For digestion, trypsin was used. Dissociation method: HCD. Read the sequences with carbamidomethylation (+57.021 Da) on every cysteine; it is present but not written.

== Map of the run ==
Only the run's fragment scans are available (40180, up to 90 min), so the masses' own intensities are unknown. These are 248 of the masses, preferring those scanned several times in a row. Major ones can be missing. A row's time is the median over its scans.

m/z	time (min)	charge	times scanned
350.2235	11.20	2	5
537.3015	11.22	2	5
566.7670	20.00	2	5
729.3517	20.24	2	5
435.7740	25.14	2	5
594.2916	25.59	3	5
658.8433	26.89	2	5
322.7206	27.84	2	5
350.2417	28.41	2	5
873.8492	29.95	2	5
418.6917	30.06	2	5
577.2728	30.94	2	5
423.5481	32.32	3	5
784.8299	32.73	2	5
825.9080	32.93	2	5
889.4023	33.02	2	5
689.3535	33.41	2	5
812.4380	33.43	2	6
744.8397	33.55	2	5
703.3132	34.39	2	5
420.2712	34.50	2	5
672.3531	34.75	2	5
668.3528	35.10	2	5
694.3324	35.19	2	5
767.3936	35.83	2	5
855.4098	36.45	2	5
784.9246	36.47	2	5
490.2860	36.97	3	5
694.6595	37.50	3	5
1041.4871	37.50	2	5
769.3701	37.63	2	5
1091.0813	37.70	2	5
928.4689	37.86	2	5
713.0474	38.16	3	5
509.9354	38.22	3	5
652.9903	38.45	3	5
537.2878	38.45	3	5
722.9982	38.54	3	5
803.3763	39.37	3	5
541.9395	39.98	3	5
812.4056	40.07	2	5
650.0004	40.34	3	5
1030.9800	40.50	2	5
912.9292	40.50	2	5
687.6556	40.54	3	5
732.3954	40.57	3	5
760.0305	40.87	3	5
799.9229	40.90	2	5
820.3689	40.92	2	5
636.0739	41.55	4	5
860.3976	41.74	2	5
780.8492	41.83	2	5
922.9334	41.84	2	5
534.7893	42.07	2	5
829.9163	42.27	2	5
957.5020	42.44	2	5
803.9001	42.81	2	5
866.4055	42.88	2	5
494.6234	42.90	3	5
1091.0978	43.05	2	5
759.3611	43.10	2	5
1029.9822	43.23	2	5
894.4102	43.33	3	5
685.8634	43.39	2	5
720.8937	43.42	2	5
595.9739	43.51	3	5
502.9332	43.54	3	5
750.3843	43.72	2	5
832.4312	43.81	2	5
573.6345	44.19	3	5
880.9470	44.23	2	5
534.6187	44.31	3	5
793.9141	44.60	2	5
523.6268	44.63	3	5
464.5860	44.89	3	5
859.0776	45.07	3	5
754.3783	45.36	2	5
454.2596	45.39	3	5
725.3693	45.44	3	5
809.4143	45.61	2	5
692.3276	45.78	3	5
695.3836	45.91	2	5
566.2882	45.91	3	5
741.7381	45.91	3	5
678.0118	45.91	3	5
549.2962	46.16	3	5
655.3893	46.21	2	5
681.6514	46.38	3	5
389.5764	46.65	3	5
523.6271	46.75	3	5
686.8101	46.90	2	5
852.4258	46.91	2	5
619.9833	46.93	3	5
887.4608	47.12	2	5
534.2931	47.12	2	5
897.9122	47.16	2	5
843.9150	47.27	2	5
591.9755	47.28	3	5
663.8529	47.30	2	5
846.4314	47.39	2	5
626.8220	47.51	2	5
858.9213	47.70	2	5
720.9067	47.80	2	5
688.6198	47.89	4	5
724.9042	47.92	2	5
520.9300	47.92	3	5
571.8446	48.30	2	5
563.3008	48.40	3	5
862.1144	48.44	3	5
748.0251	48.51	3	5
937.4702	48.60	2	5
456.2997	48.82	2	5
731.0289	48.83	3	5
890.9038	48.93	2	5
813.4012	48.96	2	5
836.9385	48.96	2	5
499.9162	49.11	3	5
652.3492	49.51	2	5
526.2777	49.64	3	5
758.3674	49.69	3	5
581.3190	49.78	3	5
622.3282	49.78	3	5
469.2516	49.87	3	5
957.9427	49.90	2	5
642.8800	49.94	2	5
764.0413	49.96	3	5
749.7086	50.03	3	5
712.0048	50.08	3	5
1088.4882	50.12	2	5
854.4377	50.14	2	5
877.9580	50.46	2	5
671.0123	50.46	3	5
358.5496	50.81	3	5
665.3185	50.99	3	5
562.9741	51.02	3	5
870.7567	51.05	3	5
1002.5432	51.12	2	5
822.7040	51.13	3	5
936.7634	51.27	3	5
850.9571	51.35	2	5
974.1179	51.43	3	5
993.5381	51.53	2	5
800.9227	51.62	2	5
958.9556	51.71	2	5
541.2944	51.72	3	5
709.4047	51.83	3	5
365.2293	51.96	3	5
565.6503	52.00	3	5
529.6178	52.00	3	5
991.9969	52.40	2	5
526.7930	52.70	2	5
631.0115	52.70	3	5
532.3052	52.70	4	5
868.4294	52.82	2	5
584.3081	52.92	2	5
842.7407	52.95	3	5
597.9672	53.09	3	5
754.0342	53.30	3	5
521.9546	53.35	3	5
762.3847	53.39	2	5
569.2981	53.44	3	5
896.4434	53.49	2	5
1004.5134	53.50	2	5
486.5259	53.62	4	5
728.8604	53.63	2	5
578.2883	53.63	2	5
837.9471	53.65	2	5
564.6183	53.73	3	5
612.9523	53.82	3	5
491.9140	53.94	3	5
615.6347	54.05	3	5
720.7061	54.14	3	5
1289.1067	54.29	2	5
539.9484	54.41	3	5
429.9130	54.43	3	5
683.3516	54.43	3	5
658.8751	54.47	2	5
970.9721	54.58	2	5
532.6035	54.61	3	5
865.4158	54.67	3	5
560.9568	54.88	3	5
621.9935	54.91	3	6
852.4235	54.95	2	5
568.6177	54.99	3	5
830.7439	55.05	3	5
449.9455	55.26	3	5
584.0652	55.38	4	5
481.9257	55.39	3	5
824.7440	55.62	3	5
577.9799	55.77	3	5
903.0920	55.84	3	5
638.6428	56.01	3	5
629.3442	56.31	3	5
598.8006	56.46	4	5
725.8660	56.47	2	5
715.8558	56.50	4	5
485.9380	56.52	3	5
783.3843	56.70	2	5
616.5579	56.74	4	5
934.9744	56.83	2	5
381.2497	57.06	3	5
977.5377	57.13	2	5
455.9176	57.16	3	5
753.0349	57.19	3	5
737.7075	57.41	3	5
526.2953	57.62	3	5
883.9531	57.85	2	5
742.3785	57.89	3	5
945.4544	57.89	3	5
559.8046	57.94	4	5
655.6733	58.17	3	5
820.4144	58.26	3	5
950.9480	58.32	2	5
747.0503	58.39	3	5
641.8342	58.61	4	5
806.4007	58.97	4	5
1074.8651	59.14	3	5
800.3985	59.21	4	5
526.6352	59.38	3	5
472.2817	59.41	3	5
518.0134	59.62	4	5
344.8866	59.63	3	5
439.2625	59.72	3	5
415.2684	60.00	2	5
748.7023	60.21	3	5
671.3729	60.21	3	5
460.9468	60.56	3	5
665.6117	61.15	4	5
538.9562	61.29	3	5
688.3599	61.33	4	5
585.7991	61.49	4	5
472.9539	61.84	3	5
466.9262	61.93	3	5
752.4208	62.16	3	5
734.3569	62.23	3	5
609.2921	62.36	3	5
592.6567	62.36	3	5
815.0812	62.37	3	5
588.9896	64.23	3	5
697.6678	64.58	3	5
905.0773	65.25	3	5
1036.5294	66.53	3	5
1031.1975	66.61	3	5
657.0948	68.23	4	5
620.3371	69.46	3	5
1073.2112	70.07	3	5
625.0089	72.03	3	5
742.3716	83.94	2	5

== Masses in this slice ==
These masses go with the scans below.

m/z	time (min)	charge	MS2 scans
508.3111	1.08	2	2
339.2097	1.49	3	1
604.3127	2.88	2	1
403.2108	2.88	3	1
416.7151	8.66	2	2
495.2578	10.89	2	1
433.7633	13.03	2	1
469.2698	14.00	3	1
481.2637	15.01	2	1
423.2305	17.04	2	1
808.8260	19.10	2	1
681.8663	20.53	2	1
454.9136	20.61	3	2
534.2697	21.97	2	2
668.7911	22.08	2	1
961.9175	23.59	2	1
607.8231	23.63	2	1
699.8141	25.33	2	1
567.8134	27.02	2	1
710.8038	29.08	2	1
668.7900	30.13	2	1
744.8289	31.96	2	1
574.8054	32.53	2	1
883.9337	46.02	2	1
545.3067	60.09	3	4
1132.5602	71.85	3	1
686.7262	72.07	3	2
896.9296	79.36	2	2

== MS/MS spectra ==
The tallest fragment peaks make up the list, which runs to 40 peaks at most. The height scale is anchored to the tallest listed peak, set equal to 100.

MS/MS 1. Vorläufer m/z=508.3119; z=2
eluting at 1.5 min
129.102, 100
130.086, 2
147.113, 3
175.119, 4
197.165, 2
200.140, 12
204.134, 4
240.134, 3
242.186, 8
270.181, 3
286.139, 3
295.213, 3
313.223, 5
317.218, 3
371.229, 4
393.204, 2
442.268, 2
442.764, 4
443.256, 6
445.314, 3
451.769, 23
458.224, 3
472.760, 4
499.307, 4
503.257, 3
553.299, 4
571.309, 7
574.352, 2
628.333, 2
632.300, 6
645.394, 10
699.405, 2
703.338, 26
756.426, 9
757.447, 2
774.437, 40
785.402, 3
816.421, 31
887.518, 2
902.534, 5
Matched peaks: 147.113 y_1+ +K; 204.134 y_2+ +G; 317.218 y_3+ +I; 445.314 y_4+ +K; 574.352 y_5+ +E; 645.394 y_6+ +A; 774.437 y_7+ +E; 902.534 y_8+ +K; 451.769 y_8++; 242.186 b_2+ +IK; 371.229 b_3+ +E; 442.268 b_4+ +A; 571.309 b_5+ +E; 699.405 b_6+ +K; 129.102 y_1-H2O+; 130.086 y_1-NH3+; 756.426 y_7-H2O+; 442.764 y_8-H2O++; 443.256 y_8-NH3++; 553.299 b_5-H2O+; 499.307 precursor-H2O++; 458.224 internal KEAE
Best candidate: IKEAEKIGK
Certainty: firm, 99%

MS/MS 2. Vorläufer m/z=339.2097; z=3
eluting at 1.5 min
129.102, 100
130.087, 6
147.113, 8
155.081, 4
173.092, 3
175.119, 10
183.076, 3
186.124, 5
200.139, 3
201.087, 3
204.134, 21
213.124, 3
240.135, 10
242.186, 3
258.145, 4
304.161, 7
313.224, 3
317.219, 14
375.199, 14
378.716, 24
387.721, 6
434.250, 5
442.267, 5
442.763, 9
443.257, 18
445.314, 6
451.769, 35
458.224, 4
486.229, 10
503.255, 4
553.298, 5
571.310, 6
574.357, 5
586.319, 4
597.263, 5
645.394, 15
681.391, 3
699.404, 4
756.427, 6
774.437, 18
Same neutral mass as scan 1, at another charge and at about the same time. The peaks in common include scan 1's y_1+, y_2+, y_3+, y_4+, y_5+, y_6+, y_7+ and y_8++.
Matched peaks: 147.113 y_1+ +K; 204.134 y_2+ +G; 317.219 y_3+ +I; 445.314 y_4+ +K; 574.357 y_5+ +E; 645.394 y_6+ +A; 774.437 y_7+ +E; 387.721 y_7++; 451.769 y_8++ +K; 242.186 b_2+ +IK; 442.267 b_4+ +EA; 571.310 b_5+ +E; 699.404 b_6+ +K; 129.102 y_1-H2O+; 130.087 y_1-NH3+; 186.124 y_2-H2O+; 756.427 y_7-H2O+; 378.716 y_7-H2O++; 442.763 y_8-H2O++; 443.257 y_8-NH3++; 213.124 b_4-NH3++; 553.298 b_5-H2O+; 681.391 b_6-H2O+; 173.092 internal EA-CO; 183.076 internal EA-H2O; 201.087 internal EA; 240.135 internal KE-H2O; 258.145 internal KE; 458.224 internal KEAE
Best candidate: IKEAEKIGK
Certainty: firm, 99%

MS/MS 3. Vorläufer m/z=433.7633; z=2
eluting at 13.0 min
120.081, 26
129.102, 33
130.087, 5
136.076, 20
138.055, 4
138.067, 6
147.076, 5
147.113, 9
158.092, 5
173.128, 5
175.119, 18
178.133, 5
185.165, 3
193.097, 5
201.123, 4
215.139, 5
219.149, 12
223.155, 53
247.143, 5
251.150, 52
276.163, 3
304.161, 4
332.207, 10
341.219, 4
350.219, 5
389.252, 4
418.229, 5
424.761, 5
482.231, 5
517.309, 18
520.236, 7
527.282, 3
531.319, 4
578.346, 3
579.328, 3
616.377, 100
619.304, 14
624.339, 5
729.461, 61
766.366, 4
Matched peaks: 175.119 y_1+ +R; 276.163 y_2+ +T; 389.252 y_3+ +L; 517.309 y_4+ +Q; 616.377 y_5+ +V; 729.461 y_6+ +L; 251.150 b_2+ +HL; 350.219 b_3+ +V; 158.092 y_1-NH3+; 332.207 b_3-H2O+; 223.155 a_2+; 424.761 precursor-H2O++; 215.139 internal LT; 341.219 internal LVQ
Best candidate: HLVQLTR
Certainty: firm, 99%

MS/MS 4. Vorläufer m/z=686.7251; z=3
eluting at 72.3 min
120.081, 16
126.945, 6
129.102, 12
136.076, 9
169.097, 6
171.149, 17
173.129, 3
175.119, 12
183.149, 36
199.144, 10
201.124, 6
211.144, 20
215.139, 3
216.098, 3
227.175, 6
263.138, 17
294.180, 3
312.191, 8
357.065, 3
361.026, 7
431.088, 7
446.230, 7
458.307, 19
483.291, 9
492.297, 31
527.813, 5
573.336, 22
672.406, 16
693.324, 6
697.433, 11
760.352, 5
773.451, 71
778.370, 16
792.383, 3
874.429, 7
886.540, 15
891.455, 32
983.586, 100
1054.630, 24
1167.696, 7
Matched peaks: 175.119 y_1+ +R; 458.307 y_4+ +AVL; 573.336 y_5+ +D; 672.406 y_6+ +V; 773.451 y_7+ +T; 886.540 y_8+ +I; 983.586 y_9+ +P; 492.297 y_9++; 1054.630 y_10+ +A; 527.813 y_10++; 1167.696 y_11+ +L; 199.144 b_2+ +VV; 778.370 b_7+; 891.455 b_8+ +L; 483.291 y_9-H2O++; 760.352 b_7-H2O+; 874.429 b_8-NH3+; 171.149 a_2+; 169.097 internal AP; 173.129 internal TV-CO; 183.149 internal PI-CO; 201.124 internal TV; 211.144 internal PI; 215.139 internal IT; 216.098 internal SQ; 227.175 internal LL; 294.180 internal PIT-H2O; 312.191 internal PIT; 136.076 imm(Y)
Best candidate: VVSQYSNLLAPITVDAVLR
Certainty: firm, 99%

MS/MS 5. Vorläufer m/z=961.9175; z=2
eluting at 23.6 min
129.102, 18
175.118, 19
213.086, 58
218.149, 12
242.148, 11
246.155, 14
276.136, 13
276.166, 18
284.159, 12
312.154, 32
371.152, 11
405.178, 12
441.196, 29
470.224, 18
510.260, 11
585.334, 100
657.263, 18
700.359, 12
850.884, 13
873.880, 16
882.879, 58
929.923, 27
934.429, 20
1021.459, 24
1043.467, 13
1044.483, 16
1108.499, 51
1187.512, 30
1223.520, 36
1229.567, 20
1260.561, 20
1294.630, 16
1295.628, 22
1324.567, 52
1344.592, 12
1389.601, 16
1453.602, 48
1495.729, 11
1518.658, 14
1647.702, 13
Matched peaks: 175.118 y_1+ +R; 246.155 y_2+ +A; 585.334 y_5+ +PEL; 700.359 y_6+ +D; 934.429 y_8+ +SM[Oxidation]; 1021.459 y_9+ +S; 1108.499 y_10+ +S; 1223.520 y_11+ +D; 1324.567 y_12+ +T; 1453.602 y_13+ +E; 882.879 y_16++ +PDV; 371.152 b_4+; 470.224 b_5+ +V; 1260.561 y_12-CH4SO+; 1389.601 y_13-CH4SO+; 850.884 y_16-CH4SO++; 873.880 y_16-H2O++; 213.086 internal PD; 312.154 internal PDV; 441.196 internal PDVE
Best candidate: ASPDVETDSSSM[Oxidation]DPELAR
Certainty: firm, 99%

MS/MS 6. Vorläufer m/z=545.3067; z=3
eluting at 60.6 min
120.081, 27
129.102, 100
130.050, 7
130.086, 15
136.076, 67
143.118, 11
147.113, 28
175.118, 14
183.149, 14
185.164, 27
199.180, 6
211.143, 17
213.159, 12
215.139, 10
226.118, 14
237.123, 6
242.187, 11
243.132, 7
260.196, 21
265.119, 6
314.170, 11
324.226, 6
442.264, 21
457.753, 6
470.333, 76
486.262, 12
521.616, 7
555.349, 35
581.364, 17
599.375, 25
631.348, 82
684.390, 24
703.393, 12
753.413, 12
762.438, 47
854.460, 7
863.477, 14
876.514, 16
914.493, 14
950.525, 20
Matched peaks: 147.113 y_1+ +K; 260.196 y_2+ +L; 470.333 y_4+ +PL; 599.375 y_5+ +E; 762.438 y_6+ +Y; 863.477 y_7+ +T; 950.525 y_8+ +S; 753.413 y_13++; 242.187 b_2+ +KL; 442.264 b_4+ +EA; 555.349 b_5+ +L; 684.390 b_6+ +E; 129.102 y_1-H2O+; 130.086 y_1-NH3+; 581.364 y_5-H2O+; 854.460 b_8-H2O+; 183.149 internal PL-CO; 211.143 internal PL; 215.139 internal LE-CO; 237.123 internal TY-CO; 243.132 internal LE; 265.119 internal TY; 314.170 internal LEA; 324.226 internal PLL; 136.076 imm(Y)
Best candidate: KLEALESTYEPLLK
Certainty: firm, 99%

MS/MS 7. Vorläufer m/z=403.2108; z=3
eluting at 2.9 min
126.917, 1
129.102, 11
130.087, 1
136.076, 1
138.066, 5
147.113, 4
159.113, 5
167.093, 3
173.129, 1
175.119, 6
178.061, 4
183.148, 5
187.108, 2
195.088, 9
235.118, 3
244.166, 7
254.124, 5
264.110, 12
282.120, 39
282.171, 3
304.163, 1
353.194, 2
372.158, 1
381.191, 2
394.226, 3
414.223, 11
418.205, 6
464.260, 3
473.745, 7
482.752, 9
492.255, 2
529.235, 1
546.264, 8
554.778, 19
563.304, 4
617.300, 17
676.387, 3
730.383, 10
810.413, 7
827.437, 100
Matched peaks: 175.119 y_1+ +R; 304.163 y_2+ +E; 418.205 y_3+ +N; 546.264 y_4+ +Q; 617.300 y_5+ +A; 730.383 y_6+ +L; 827.437 y_7+ +P; 414.223 y_7++; 482.752 y_8++ +H; 554.778 y_10++ +SG; 187.108 b_2+ +VS; 381.191 b_4+ +GH; 529.235 y_4-NH3+; 810.413 y_7-NH3+; 473.745 y_8-H2O++; 159.113 a_2+; 353.194 a_4+; 167.093 internal GH-CO; 195.088 internal GH; 235.118 internal HP; 264.110 internal SGH-H2O; 282.120 internal SGH
Best candidate: VSGHPLAQNER
Certainty: firm, 99%

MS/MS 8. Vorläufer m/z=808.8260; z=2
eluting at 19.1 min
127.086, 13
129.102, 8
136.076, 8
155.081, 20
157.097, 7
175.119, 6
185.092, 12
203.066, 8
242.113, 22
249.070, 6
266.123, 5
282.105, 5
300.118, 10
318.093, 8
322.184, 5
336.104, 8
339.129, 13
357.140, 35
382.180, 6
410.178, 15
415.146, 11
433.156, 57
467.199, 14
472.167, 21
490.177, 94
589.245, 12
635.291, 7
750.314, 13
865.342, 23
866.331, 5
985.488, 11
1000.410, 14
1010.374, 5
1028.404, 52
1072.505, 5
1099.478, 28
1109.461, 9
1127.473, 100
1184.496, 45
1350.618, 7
Matched peaks: 249.070 y_2+ +DD; 336.104 y_3+ +S; 433.156 y_4+ +P; 490.177 y_5+ +G; 589.245 y_6+ +V; 410.178 b_4+; 467.199 b_5+ +G; 635.291 b_7+ +PA; 750.314 b_8+ +D; 865.342 b_9+ +D; 1028.404 b_10+ +Y; 1127.473 b_11+ +V; 1184.496 b_12+ +G; 318.093 y_3-H2O+; 415.146 y_4-H2O+; 472.167 y_5-H2O+; 1109.461 b_11-H2O+; 382.180 a_4+; 1000.410 a_10+; 1099.478 a_11+; 127.086 internal GP-CO; 129.102 internal VG-CO; 155.081 internal GP; 157.097 internal VG; 185.092 internal PS; 203.066 internal SD; 242.113 internal GPS; 266.123 internal AHG; 300.118 internal PSD; 357.140 internal GPSD; 136.076 imm(Y)
Best candidate: SNAHGPADDYVGPSDD
Certainty: firm, 99%

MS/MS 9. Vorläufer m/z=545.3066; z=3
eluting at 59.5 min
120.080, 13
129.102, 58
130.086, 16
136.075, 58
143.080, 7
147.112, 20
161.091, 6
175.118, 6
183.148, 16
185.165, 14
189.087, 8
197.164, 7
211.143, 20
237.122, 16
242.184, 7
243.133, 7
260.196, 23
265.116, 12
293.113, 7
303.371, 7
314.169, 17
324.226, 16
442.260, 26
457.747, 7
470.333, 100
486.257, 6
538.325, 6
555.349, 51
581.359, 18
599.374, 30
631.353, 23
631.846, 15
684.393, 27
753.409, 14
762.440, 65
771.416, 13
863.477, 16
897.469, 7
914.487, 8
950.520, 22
The same precursor as scan 6. Shared peaks include that scan's y_1+, y_2+, y_4+, y_5+, y_6+, y_7+, y_8+ and y_13++.
Matched peaks: 147.112 y_1+ +K; 260.196 y_2+ +L; 470.333 y_4+ +PL; 599.374 y_5+ +E; 762.440 y_6+ +Y; 863.477 y_7+ +T; 950.520 y_8+ +S; 753.409 y_13++; 242.184 b_2+ +KL; 442.260 b_4+ +EA; 555.349 b_5+ +L; 684.393 b_6+ +E; 771.416 b_7+ +S; 129.102 y_1-H2O+; 130.086 y_1-NH3+; 581.359 y_5-H2O+; 538.325 b_5-NH3+; 161.091 internal ST-CO; 183.148 internal PL-CO; 189.087 internal ST; 211.143 internal PL; 237.122 internal TY-CO; 243.133 internal LE; 265.116 internal TY; 293.113 internal YE; 314.169 internal LEA; 324.226 internal PLL; 136.075 imm(Y)
Best candidate: KLEALESTYEPLLK
Certainty: firm, 99%

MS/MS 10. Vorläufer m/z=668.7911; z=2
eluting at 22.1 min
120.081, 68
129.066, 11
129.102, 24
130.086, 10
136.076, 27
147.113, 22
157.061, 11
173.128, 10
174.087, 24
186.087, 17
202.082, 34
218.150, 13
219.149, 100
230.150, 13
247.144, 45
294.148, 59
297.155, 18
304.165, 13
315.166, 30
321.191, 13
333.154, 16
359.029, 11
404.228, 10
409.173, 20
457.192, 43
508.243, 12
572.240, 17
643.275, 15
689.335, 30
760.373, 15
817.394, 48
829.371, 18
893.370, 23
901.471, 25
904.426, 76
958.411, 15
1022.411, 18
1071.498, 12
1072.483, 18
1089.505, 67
Matched peaks: 147.113 y_1+ +K; 294.148 y_2+ +M[Oxidation]; 409.173 y_3+ +N[Deamidated]; 572.240 y_4+ +Y; 643.275 y_5+ +A; 893.370 y_7+ +SY; 1022.411 y_8+ +E; 202.082 b_2+ +NS; 315.166 b_3+ +L; 129.102 y_1-H2O+; 130.086 y_1-NH3+; 230.150 y_2-CH4SO+; 508.243 y_4-CH4SO+; 829.371 y_7-CH4SO+; 958.411 y_8-CH4SO+; 1071.498 y_9-CH4SO+; 297.155 b_3-H2O+; 174.087 a_2+; 136.076 imm(Y)
Best candidate: NSLESYAYN[Deamidated]M[Oxidation]K
Certainty: firm, 99%

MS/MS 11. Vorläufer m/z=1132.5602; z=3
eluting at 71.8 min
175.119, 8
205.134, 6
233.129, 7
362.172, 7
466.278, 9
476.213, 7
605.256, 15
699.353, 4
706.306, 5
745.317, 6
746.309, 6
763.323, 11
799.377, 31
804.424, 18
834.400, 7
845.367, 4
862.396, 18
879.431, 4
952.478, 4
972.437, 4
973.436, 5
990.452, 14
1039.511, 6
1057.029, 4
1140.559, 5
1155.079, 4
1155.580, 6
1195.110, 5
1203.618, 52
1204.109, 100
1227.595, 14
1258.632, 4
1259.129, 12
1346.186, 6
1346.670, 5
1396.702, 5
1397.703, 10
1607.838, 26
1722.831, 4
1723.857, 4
Matched peaks: 175.119 y_1+ +R; 466.278 y_3+ +YK; 952.478 y_8+; 1039.511 y_9+ +S; 1140.559 y_10+ +T; 1227.595 y_11+ +S; 1397.703 y_13+ +GL; 699.353 y_13++; 1607.838 y_15+ +PL; 804.424 y_15++; 1057.029 y_19++; 1155.079 y_21++ +PV; 1203.618 y_22++ +P; 362.172 b_3+ +AFE[Methyl]; 476.213 b_4+ +N; 605.256 b_5+ +E; 706.306 b_6+ +T; 763.323 b_7+ +G; 862.396 b_8+ +V; 990.452 b_9+ +Q; 1258.632 y_23-H2O++; 1259.129 y_23-NH3++; 745.317 b_7-H2O+; 845.367 b_8-NH3+; 972.437 b_9-H2O+; 973.436 b_9-NH3+; 834.400 a_8+; 1155.580 y_21++ isotope
Best candidate: AFE[Methyl]NETGVQPPVGFWDPLGLSTSGNLSDYKR
Certainty: tentative, 50%

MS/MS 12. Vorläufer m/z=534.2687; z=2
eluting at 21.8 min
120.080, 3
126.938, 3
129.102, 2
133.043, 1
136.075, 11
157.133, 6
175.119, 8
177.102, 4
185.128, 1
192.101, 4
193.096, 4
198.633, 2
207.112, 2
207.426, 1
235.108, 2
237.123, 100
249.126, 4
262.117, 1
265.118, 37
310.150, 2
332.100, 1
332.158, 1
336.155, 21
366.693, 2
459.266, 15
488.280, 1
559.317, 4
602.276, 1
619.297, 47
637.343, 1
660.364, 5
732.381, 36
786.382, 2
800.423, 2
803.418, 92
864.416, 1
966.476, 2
Matched peaks: 175.119 y_1+ +R; 459.266 y_4+ +GNI; 619.297 y_5+ +C; 310.150 y_5++; 732.381 y_6+ +L; 366.693 y_6++; 803.418 y_7+ +A; 966.476 y_8+ +Y; 265.118 b_2+ +TY; 336.155 b_3+ +A; 602.276 y_5-NH3+; 237.123 a_2+; 157.133 internal AL-CO; 185.128 internal AL; 207.112 internal YA-CO; 235.108 internal YA; 332.100 internal CGN; 133.043 imm(C(cam)); 136.075 imm(Y)
Best candidate: TYALCGNIR
Certainty: firm, 99%

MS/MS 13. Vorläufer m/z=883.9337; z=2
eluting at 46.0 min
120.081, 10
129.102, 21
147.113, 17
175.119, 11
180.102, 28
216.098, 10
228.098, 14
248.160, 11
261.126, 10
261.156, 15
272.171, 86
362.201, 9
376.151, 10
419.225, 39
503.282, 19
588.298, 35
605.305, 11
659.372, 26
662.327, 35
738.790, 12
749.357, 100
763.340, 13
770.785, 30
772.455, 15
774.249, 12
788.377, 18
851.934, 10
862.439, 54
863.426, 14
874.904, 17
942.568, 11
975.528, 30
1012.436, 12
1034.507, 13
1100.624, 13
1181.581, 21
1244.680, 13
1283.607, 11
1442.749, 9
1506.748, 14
Matched peaks: 147.113 y_1+ +K; 261.156 y_2+ +N; 503.282 y_4+ +EL; 659.372 y_6+ +GV; 772.455 y_7+ +L; 942.568 y_9+ +GL; 1100.624 y_11+ +GT; 1244.680 y_13+ +GS; 1506.748 y_15+ +DM[Oxidation]; 261.126 b_2+ +IM[Oxidation]; 376.151 b_3+ +D; 129.102 y_1-H2O+; 1442.749 y_15-CH4SO+; 851.934 precursor-CH4SO++
Best candidate: IM[Oxidation]DM[Oxidation]GSGTGLLGVELNK
Certainty: firm, 99%

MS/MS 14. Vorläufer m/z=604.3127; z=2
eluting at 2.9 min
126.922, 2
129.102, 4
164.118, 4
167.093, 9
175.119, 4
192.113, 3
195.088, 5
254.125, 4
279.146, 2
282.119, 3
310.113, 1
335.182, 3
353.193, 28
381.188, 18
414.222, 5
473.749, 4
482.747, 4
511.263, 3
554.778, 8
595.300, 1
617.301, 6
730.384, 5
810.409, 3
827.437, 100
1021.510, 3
Same neutral mass as scan 7, at another charge and at about the same time. The peaks in common include scan 7's b_4+, y_1+, y_5+, y_6+, y_7+, y_7++, y_8++ and y_10++.
Matched peaks: 175.119 y_1+ +R; 617.301 y_5+; 730.384 y_6+ +L; 827.437 y_7+ +P; 414.222 y_7++; 482.747 y_8++ +H; 1021.510 y_9+ +G; 511.263 y_9++; 554.778 y_10++ +S; 381.188 b_4+; 810.409 y_7-NH3+; 473.749 y_8-H2O++; 353.193 a_4+; 167.093 internal GH-CO; 195.088 internal GH; 282.119 internal SGH
Best candidate: VSGHPLAQNER
Certainty: firm, 99%

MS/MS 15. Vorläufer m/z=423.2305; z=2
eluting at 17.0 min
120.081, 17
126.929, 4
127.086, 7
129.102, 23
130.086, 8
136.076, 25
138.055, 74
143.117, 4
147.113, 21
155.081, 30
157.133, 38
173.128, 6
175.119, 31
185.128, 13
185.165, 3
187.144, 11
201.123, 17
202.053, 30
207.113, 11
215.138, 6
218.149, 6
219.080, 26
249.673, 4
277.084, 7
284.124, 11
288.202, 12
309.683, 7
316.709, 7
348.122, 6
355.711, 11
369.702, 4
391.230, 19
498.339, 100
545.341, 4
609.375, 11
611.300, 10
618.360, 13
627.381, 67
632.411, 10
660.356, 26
Matched peaks: 175.119 y_1+ +R; 288.202 y_2+ +L; 498.339 y_4+ +PL; 249.673 y_4++; 627.381 y_5+ +E; 219.080 b_2+ +AM[Oxidation]; 348.122 b_3+ +E; 609.375 y_5-H2O+; 155.081 b_2-CH4SO+; 284.124 b_3-CH4SO+; 391.230 precursor-CH4SO++
Best candidate: AM[Oxidation]EPLLR
Certainty: good, 95%

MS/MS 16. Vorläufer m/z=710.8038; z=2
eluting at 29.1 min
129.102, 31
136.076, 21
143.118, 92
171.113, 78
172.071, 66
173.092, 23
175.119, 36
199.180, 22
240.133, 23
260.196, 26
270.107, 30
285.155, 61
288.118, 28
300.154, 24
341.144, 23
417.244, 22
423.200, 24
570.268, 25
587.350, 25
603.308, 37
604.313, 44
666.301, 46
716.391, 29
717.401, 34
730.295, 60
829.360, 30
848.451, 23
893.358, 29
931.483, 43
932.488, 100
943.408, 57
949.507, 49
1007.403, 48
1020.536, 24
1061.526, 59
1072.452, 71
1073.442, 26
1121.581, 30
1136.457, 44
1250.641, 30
Matched peaks: 175.119 y_1+ +R; 423.200 y_3+ +TM[Oxidation]; 570.268 y_4+ +F; 730.295 y_5+ +C; 893.358 y_6+ +Y; 1007.403 y_7+ +N; 1136.457 y_8+ +E; 172.071 b_2+ +NG; 285.155 b_3+ +L; 666.301 y_5-CH4SO+; 829.360 y_6-CH4SO+; 943.408 y_7-CH4SO+; 1072.452 y_8-CH4SO+; 136.076 imm(Y)
Best candidate: NGLENYCFTM[Oxidation]R
Certainty: firm, 99%
Probably co-isolated: AVETATNFAQQKL (2+), giving 171.113 b_2+; 260.196 y_2+; 300.154 b_3+; 587.350 y_5+; 949.507 y_8+; 1250.641 y_11+

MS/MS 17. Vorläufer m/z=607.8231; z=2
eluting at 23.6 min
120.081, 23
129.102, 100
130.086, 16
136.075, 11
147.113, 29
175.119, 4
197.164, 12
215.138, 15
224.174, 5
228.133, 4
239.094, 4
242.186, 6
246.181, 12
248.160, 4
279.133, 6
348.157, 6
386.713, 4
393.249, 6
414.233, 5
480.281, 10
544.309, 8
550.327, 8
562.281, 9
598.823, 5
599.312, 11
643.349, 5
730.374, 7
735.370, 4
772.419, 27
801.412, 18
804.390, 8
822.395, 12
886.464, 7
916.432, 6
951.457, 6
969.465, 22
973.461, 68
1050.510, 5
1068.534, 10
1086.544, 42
Matched peaks: 147.113 y_1+ +K; 242.186 b_2+ +KL; 414.233 b_4+ +GD; 735.370 b_7+ +ASY; 129.102 y_1-H2O+; 130.086 y_1-NH3+; 224.174 b_2-H2O+; 1050.510 b_10-NH3+; 120.081 imm(F); 136.075 imm(Y)
Best candidate: KLGDASYNFAK with an M+1 precursor
Certainty: fair, 70%

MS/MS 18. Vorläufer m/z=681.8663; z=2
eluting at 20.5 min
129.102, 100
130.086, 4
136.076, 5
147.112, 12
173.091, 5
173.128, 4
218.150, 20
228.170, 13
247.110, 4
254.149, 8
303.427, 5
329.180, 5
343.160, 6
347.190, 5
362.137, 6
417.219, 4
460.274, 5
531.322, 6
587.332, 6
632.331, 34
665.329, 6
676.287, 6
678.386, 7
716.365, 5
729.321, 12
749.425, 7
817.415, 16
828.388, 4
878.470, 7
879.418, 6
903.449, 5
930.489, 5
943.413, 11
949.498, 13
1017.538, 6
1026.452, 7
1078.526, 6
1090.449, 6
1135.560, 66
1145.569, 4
Matched peaks: 147.112 y_1+ +K; 218.150 y_2+ +A; 347.190 y_3+ +E; 460.274 y_4+ +I; 531.322 y_5+ +A; 678.386 y_6+ +F; 749.425 y_7+ +A; 878.470 y_8+ +E; 949.498 y_9+ +A; 1078.526 y_10+ +E; 1135.560 y_11+ +G; 632.331 y_12++ +K; 228.170 b_2+ +VK; 903.449 b_9+; 1145.569 b_11+ +IE; 129.102 y_1-H2O+; 130.086 y_1-NH3+; 329.180 y_3-H2O+
Best candidate: VKGEAEAFAIEAK
Certainty: firm, 99%
Probably co-isolated: ATVM[Oxidation]DVYNSM[Oxidation]AK (2+), giving 173.091 b_2+; 729.321 y_6+; 828.388 y_7+; 943.413 y_8+; 1090.449 y_9+

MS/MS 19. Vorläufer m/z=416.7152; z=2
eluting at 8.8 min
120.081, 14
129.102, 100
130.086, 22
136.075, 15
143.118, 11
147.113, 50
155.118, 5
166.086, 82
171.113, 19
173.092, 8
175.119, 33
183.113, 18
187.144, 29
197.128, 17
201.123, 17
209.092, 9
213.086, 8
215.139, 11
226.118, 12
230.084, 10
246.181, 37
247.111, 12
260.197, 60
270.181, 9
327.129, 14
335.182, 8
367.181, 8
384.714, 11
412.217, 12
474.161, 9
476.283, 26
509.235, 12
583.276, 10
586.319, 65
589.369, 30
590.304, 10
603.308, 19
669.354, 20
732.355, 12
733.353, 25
Matched peaks: 147.113 y_1+ +K; 260.197 y_2+ +I; 586.319 y_6+; 733.353 y_7+ +M[Oxidation]; 367.181 y_7++; 247.111 b_2+ +VM[Oxidation]; 129.102 y_1-H2O+; 130.086 y_1-NH3+; 669.354 y_7-CH4SO+; 335.182 y_7-CH4SO++; 183.113 b_2-CH4SO+; 509.235 b_6-CH4SO+; 384.714 precursor-CH4SO++; 327.129 internal GGPD
Best candidate: VM[Oxidation]GGPDIK
Certainty: firm, 99%

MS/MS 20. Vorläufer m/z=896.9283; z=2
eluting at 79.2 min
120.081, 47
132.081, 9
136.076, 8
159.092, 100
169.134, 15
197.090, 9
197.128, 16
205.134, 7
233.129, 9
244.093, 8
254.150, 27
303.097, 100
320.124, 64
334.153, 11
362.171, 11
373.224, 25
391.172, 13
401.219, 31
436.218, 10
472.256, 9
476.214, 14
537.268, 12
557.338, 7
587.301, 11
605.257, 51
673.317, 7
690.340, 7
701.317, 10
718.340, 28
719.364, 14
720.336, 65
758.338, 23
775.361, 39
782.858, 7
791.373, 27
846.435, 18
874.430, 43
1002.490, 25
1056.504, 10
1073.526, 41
Matched peaks: 320.124 y_2+ +WD; 720.336 y_6+; 791.373 y_7+ +A; 476.214 b_4+; 605.257 b_5+ +E; 718.340 b_6+ +L; 775.361 b_7+ +G; 874.430 b_8+ +V; 1002.490 b_9+ +Q; 1073.526 b_10+ +A; 701.317 b_6-NH3+; 758.338 b_7-NH3+; 1056.504 b_10-NH3+; 846.435 a_8+; 169.134 internal PV-CO; 197.128 internal PV; 254.150 internal PVG; 334.153 internal FW; 401.219 internal PVGF; 587.301 internal PVGFW; 120.081 imm(F); 159.092 imm(W)
Best candidate: AFEQELGVQAPVGFWD
Certainty: firm, 99%

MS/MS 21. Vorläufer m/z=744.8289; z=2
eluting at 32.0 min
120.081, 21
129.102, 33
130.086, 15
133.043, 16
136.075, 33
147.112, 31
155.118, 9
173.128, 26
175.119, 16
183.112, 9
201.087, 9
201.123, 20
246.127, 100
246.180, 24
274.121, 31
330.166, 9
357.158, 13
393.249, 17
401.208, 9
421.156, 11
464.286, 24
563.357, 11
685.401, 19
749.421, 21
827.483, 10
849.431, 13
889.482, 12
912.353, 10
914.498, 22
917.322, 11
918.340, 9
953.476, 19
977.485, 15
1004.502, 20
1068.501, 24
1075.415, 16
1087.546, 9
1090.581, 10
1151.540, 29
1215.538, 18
Matched peaks: 147.112 y_1+ +K; 246.180 y_2+ +V; 393.249 y_3+ +F; 464.286 y_4+ +A; 563.357 y_5+ +V; 749.421 y_7+ +GE; 953.476 y_9+ +GM[Oxidation]; 1068.501 y_10+ +D; 1215.538 y_11+ +M[Oxidation]; 274.121 b_2+ +CL; 421.156 b_3+ +M[Oxidation]; 129.102 y_1-H2O+; 130.086 y_1-NH3+; 889.482 y_9-CH4SO+; 1004.502 y_10-CH4SO+; 1151.540 y_11-CH4SO+; 357.158 b_3-CH4SO+; 133.043 a_1+; 246.127 a_2+; 120.081 imm(F)
Best candidate: CLM[Oxidation]DGM[Oxidation]GEVAFVK
Certainty: firm, 99%

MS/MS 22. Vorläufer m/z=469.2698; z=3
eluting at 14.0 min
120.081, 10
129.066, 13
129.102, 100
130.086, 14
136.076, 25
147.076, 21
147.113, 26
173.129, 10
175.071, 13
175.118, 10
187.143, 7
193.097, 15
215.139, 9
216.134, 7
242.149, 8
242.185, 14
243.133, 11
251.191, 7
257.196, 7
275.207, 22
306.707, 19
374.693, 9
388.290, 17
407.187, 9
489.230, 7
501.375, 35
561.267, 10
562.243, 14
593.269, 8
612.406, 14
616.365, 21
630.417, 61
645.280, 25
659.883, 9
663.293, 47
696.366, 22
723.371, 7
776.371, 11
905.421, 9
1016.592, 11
Matched peaks: 147.113 y_1+ +K; 275.207 y_2+ +K; 388.290 y_3+ +L; 501.375 y_4+ +L; 251.191 y_4++; 630.417 y_5+ +E; 1016.592 y_9+; 616.365 y_11++ +SK; 659.883 y_12++ +S; 175.071 b_2+ +SS; 562.243 b_6+; 663.293 b_7+ +T; 776.371 b_8+ +L; 905.421 b_9+ +E; 129.102 y_1-H2O+; 130.086 y_1-NH3+; 257.196 y_2-H2O+; 612.406 y_5-H2O+; 306.707 y_5-H2O++; 645.280 b_7-H2O+; 147.076 a_2+; 187.143 internal TL-CO; 215.139 internal TL; 216.134 internal SK; 242.185 internal LK; 243.133 internal LE
Best candidate: SSSKGDTLELLKK
Certainty: firm, 99%

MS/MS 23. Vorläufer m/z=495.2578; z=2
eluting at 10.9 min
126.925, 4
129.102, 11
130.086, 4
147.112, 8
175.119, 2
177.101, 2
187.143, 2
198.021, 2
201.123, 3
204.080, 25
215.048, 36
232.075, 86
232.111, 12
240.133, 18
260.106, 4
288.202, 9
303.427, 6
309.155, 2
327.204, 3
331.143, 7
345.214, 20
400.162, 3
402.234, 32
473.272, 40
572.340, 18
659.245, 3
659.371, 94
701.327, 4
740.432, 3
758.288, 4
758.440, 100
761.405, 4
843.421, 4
Matched peaks: 147.112 y_1+ +K; 345.214 y_3+ +PT; 402.234 y_4+ +G; 473.272 y_5+ +A; 572.340 y_6+ +V; 659.371 y_7+ +S; 758.440 y_8+ +V; 232.075 b_2+ +AC; 331.143 b_3+ +V; 129.102 y_1-H2O+; 130.086 y_1-NH3+; 327.204 y_3-H2O+; 740.432 y_8-H2O+; 400.162 b_4-H2O+; 204.080 a_2+; 232.111 internal CV-CO; 260.106 internal CV
Best candidate: ACVSVAGPTK
Certainty: firm, 99%

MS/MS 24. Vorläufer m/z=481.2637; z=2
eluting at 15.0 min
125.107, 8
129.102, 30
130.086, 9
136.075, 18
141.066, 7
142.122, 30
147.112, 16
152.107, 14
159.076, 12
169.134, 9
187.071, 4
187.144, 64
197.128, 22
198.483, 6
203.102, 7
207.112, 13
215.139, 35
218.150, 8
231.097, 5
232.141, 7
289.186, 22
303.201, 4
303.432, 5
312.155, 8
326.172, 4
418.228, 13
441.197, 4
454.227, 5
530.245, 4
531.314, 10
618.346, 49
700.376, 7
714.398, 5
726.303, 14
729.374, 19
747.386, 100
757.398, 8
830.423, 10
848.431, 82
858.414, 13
Matched peaks: 147.112 y_1+ +K; 218.150 y_2+ +A; 289.186 y_3+ +A; 418.228 y_4+ +E; 531.314 y_5+ +L; 618.346 y_6+ +S; 747.386 y_7+ +E; 848.431 y_8+ +T; 215.139 b_2+ +LT; 129.102 y_1-H2O+; 130.086 y_1-NH3+; 729.374 y_7-H2O+; 830.423 y_8-H2O+; 197.128 b_2-H2O+; 326.172 b_3-H2O+; 187.144 a_2+; 203.102 internal TE-CO; 231.097 internal TE
Best candidate: LTESLEAAK
Certainty: firm, 99%

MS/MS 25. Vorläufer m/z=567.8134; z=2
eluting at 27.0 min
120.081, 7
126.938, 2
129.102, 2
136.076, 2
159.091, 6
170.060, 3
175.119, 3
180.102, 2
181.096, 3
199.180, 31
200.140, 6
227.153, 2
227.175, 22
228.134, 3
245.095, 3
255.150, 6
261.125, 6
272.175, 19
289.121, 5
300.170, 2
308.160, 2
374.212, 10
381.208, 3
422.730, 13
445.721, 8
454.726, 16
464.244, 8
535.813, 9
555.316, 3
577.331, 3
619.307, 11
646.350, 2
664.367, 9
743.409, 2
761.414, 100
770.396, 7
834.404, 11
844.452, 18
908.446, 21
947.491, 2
Matched peaks: 175.119 y_1+ +R; 464.244 y_4+ +TTS; 577.331 y_5+ +I; 664.367 y_6+ +S; 761.414 y_7+ +P; 381.208 y_7++; 908.446 y_8+ +M[Oxidation]; 454.726 y_8++; 227.175 b_2+ +LI; 374.212 b_3+ +M[Oxidation]; 646.350 y_6-H2O+; 743.409 y_7-H2O+; 844.452 y_8-CH4SO+; 422.730 y_8-CH4SO++; 445.721 y_8-H2O++; 199.180 a_2+; 535.813 precursor-CH4SO++; 245.095 internal M[Oxidation]P; 261.125 internal IM[Oxidation]
Best candidate: LIM[Oxidation]PSITTSR
Certainty: firm, 99%

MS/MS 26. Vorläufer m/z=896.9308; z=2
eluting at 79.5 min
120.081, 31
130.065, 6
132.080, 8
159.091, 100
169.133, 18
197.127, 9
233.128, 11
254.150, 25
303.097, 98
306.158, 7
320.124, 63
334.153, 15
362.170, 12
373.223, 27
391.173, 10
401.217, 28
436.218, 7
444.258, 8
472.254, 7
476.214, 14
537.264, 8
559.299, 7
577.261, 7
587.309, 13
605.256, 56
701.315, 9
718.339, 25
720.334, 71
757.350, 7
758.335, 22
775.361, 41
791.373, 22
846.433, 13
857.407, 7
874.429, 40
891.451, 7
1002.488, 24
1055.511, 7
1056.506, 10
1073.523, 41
The same precursor as scan 20 and at about the same time. The peaks in common include that scan's b_6+, b_7+, b_8+, b_9+, b_10+, y_2+, y_6+ and y_7+.
Matched peaks: 320.124 y_2+ +WD; 720.334 y_6+; 791.373 y_7+ +A; 476.214 b_4+; 605.256 b_5+ +E; 718.339 b_6+ +L; 775.361 b_7+ +G; 874.429 b_8+ +V; 1002.488 b_9+ +Q; 1073.523 b_10+ +A; 701.315 b_6-NH3+; 757.350 b_7-H2O+; 758.335 b_7-NH3+; 857.407 b_8-NH3+; 1055.511 b_10-H2O+; 1056.506 b_10-NH3+; 577.261 a_5+; 846.433 a_8+; 169.133 internal PV-CO; 197.127 internal PV; 254.150 internal PVG; 306.158 internal FW-CO; 334.153 internal FW; 391.173 internal GFW; 401.217 internal PVGF; 120.081 imm(F); 159.091 imm(W)
Best candidate: AFEQELGVQAPVGFWD
Certainty: firm, 99%

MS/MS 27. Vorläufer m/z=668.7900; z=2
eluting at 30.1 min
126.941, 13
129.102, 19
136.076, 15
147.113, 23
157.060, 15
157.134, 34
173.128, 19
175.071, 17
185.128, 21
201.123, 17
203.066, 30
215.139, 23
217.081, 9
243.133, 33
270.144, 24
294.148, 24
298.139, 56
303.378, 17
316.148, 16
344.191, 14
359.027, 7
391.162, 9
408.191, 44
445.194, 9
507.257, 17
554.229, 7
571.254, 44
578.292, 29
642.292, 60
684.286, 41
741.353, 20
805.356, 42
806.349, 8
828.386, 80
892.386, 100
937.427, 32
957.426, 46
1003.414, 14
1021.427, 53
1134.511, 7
Matched peaks: 147.113 y_1+ +K; 294.148 y_2+ +M[Oxidation]; 408.191 y_3+ +N; 571.254 y_4+ +Y; 642.292 y_5+ +A; 805.356 y_6+ +Y; 892.386 y_7+ +S; 1021.427 y_8+ +E; 1134.511 y_9+ +L; 203.066 b_2+ +N[Deamidated]S; 316.148 b_3+ +L; 445.194 b_4+ +E; 129.102 y_1-H2O+; 344.191 y_3-CH4SO+; 391.162 y_3-NH3+; 507.257 y_4-CH4SO+; 554.229 y_4-NH3+; 578.292 y_5-CH4SO+; 741.353 y_6-CH4SO+; 828.386 y_7-CH4SO+; 957.426 y_8-CH4SO+; 1003.414 y_8-H2O+; 298.139 b_3-H2O+; 175.071 a_2+; 173.128 internal SL-CO; 201.123 internal SL; 215.139 internal LE-CO; 217.081 internal ES; 243.133 internal LE; 136.076 imm(Y)
Best candidate: N[Deamidated]SLESYAYNM[Oxidation]K
Certainty: firm, 98%

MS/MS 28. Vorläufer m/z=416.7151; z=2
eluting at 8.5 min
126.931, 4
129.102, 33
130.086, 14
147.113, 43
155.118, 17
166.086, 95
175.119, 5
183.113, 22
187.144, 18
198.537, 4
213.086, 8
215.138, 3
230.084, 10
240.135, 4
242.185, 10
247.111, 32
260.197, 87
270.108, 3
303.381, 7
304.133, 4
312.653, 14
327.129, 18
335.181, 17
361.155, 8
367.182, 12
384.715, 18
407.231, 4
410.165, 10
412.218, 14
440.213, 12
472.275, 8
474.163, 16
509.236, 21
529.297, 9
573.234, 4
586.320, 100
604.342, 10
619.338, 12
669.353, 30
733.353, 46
Same precursor as scan 19 and at about the same time. Recurring here: scan 19's b_2+, y_1+, y_2+, y_6+, y_7+ and y_7++.
Matched peaks: 147.113 y_1+ +K; 260.197 y_2+ +I; 472.275 y_4+ +PD; 529.297 y_5+ +G; 586.320 y_6+ +G; 733.353 y_7+ +M[Oxidation]; 367.182 y_7++; 247.111 b_2+ +VM[Oxidation]; 304.133 b_3+ +G; 361.155 b_4+ +G; 573.234 b_6+ +PD; 129.102 y_1-H2O+; 130.086 y_1-NH3+; 242.185 y_2-H2O+; 669.353 y_7-CH4SO+; 335.181 y_7-CH4SO++; 183.113 b_2-CH4SO+; 240.135 b_3-CH4SO+; 509.236 b_6-CH4SO+; 384.715 precursor-CH4SO++; 213.086 internal PD; 270.108 internal GPD; 327.129 internal GGPD
Best candidate: VM[Oxidation]GGPDIK
Certainty: firm, 99%

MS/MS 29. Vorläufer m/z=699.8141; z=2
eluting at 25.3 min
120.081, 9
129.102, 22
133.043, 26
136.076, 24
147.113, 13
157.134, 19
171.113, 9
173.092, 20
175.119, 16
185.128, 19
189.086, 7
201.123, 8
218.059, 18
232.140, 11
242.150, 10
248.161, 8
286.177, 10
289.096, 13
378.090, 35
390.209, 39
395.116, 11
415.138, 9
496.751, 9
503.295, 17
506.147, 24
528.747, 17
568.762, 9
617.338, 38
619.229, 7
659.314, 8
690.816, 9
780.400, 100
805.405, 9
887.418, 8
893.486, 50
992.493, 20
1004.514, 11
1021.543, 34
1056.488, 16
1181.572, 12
Matched peaks: 175.119 y_1+ +R; 232.140 y_2+ +G; 390.209 y_4+ +GT; 503.295 y_5+ +L; 617.338 y_6+ +N; 780.400 y_7+ +Y; 893.486 y_8+ +I; 1021.543 y_9+ +Q; 1181.572 y_10+ +C; 218.059 b_2+ +CG; 378.090 b_3+ +C; 506.147 b_4+ +Q; 619.229 b_5+ +I; 1004.514 y_9-NH3+; 133.043 a_1+; 690.816 precursor-H2O++; 171.113 internal LG; 242.150 internal QI; 289.096 internal CQ; 136.076 imm(Y)
Best candidate: CGCQIYNLGTGR
Certainty: firm, 99%

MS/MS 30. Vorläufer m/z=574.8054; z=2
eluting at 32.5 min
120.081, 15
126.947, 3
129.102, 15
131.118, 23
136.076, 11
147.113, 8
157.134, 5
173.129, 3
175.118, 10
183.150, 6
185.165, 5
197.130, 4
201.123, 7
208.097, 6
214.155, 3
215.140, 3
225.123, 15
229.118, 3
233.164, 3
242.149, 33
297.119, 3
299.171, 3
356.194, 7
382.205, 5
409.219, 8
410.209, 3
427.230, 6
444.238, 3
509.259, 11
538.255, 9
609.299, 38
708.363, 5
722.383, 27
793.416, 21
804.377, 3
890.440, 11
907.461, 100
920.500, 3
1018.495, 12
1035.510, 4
Matched peaks: 175.118 y_1+ +R; 409.219 y_3+ +FS; 538.255 y_4+ +E; 609.299 y_5+ +A; 722.383 y_6+ +L; 793.416 y_7+ +A; 907.461 y_8+ +N; 1035.510 y_9+ +Q; 242.149 b_2+ +LQ; 356.194 b_3+ +N; 427.230 b_4+ +A; 890.440 y_8-NH3+; 1018.495 y_9-NH3+; 509.259 y_9-H2O++; 225.123 b_2-NH3+; 214.155 a_2+; 299.171 internal NAL; 120.081 imm(F)
Best candidate: LQNALAEFSR
Certainty: firm, 99%

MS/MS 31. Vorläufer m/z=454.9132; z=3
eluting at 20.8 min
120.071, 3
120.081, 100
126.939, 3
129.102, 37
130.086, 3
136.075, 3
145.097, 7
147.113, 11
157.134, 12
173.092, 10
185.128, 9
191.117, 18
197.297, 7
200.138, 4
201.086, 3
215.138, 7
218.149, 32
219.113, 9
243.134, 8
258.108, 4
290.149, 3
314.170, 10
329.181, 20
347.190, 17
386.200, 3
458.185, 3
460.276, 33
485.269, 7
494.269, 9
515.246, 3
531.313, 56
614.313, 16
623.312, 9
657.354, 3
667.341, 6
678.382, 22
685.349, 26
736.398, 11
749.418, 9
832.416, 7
The same neutral mass as scan 18, at another charge and at about the same time. The peaks in common include scan 18's y_1+, y_2+, y_3+, y_4+, y_5+, y_6+ and y_7+.
Matched peaks: 147.113 y_1+ +K; 218.149 y_2+ +A; 347.190 y_3+ +E; 460.276 y_4+ +I; 531.313 y_5+ +A; 678.382 y_6+ +F; 749.418 y_7+ +A; 485.269 b_5+; 614.313 b_6+ +E; 685.349 b_7+ +A; 832.416 b_8+ +F; 129.102 y_1-H2O+; 130.086 y_1-NH3+; 200.138 y_2-H2O+; 329.181 y_3-H2O+; 667.341 b_7-H2O+; 657.354 a_7+; 157.134 internal AI-CO; 173.092 internal EA-CO; 185.128 internal AI; 191.117 internal AF-CO; 201.086 internal EA; 215.138 internal IE-CO; 219.113 internal AF; 243.134 internal IE; 258.108 internal GEA; 290.149 internal AFA; 314.170 internal AIE; 386.200 internal KGEA; 120.081 imm(F)
Best candidate: VKGEAEAFAIEAK
Certainty: firm, 99%

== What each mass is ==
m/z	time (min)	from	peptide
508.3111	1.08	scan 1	IKEAEKIGK
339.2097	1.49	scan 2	IKEAEKIGK
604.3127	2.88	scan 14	VSGHPLAQNER
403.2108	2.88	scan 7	VSGHPLAQNER
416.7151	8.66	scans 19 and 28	VM[Oxidation]GGPDIK
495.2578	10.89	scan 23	ACVSVAGPTK
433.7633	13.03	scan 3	HLVQLTR
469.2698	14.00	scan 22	SSSKGDTLELLKK
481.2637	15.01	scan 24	LTESLEAAK
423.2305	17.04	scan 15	AM[Oxidation]EPLLR
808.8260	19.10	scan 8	SNAHGPADDYVGPSDD
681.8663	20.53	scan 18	VKGEAEAFAIEAK
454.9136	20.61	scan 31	VKGEAEAFAIEAK
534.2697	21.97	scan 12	TYALCGNIR
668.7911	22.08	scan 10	NSLESYAYN[Deamidated]M[Oxidation]K
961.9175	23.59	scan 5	ASPDVETDSSSM[Oxidation]DPELAR
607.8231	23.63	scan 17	KLGDASYNFAK with an M+1 precursor (uncertain)
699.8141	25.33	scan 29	CGCQIYNLGTGR
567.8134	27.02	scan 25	LIM[Oxidation]PSITTSR
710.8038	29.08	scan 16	NGLENYCFTM[Oxidation]R
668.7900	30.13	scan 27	N[Deamidated]SLESYAYNM[Oxidation]K
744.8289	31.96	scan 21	CLM[Oxidation]DGM[Oxidation]GEVAFVK
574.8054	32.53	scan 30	LQNALAEFSR
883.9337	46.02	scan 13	IM[Oxidation]DM[Oxidation]GSGTGLLGVELNK
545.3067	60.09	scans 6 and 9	KLEALESTYEPLLK
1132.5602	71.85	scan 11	AFE[Methyl]NETGVQPPVGFWDPLGLSTSGNLSDYKR (uncertain)
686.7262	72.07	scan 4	VVSQYSNLLAPITVDAVLR
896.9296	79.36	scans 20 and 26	AFEQELGVQAPVGFWD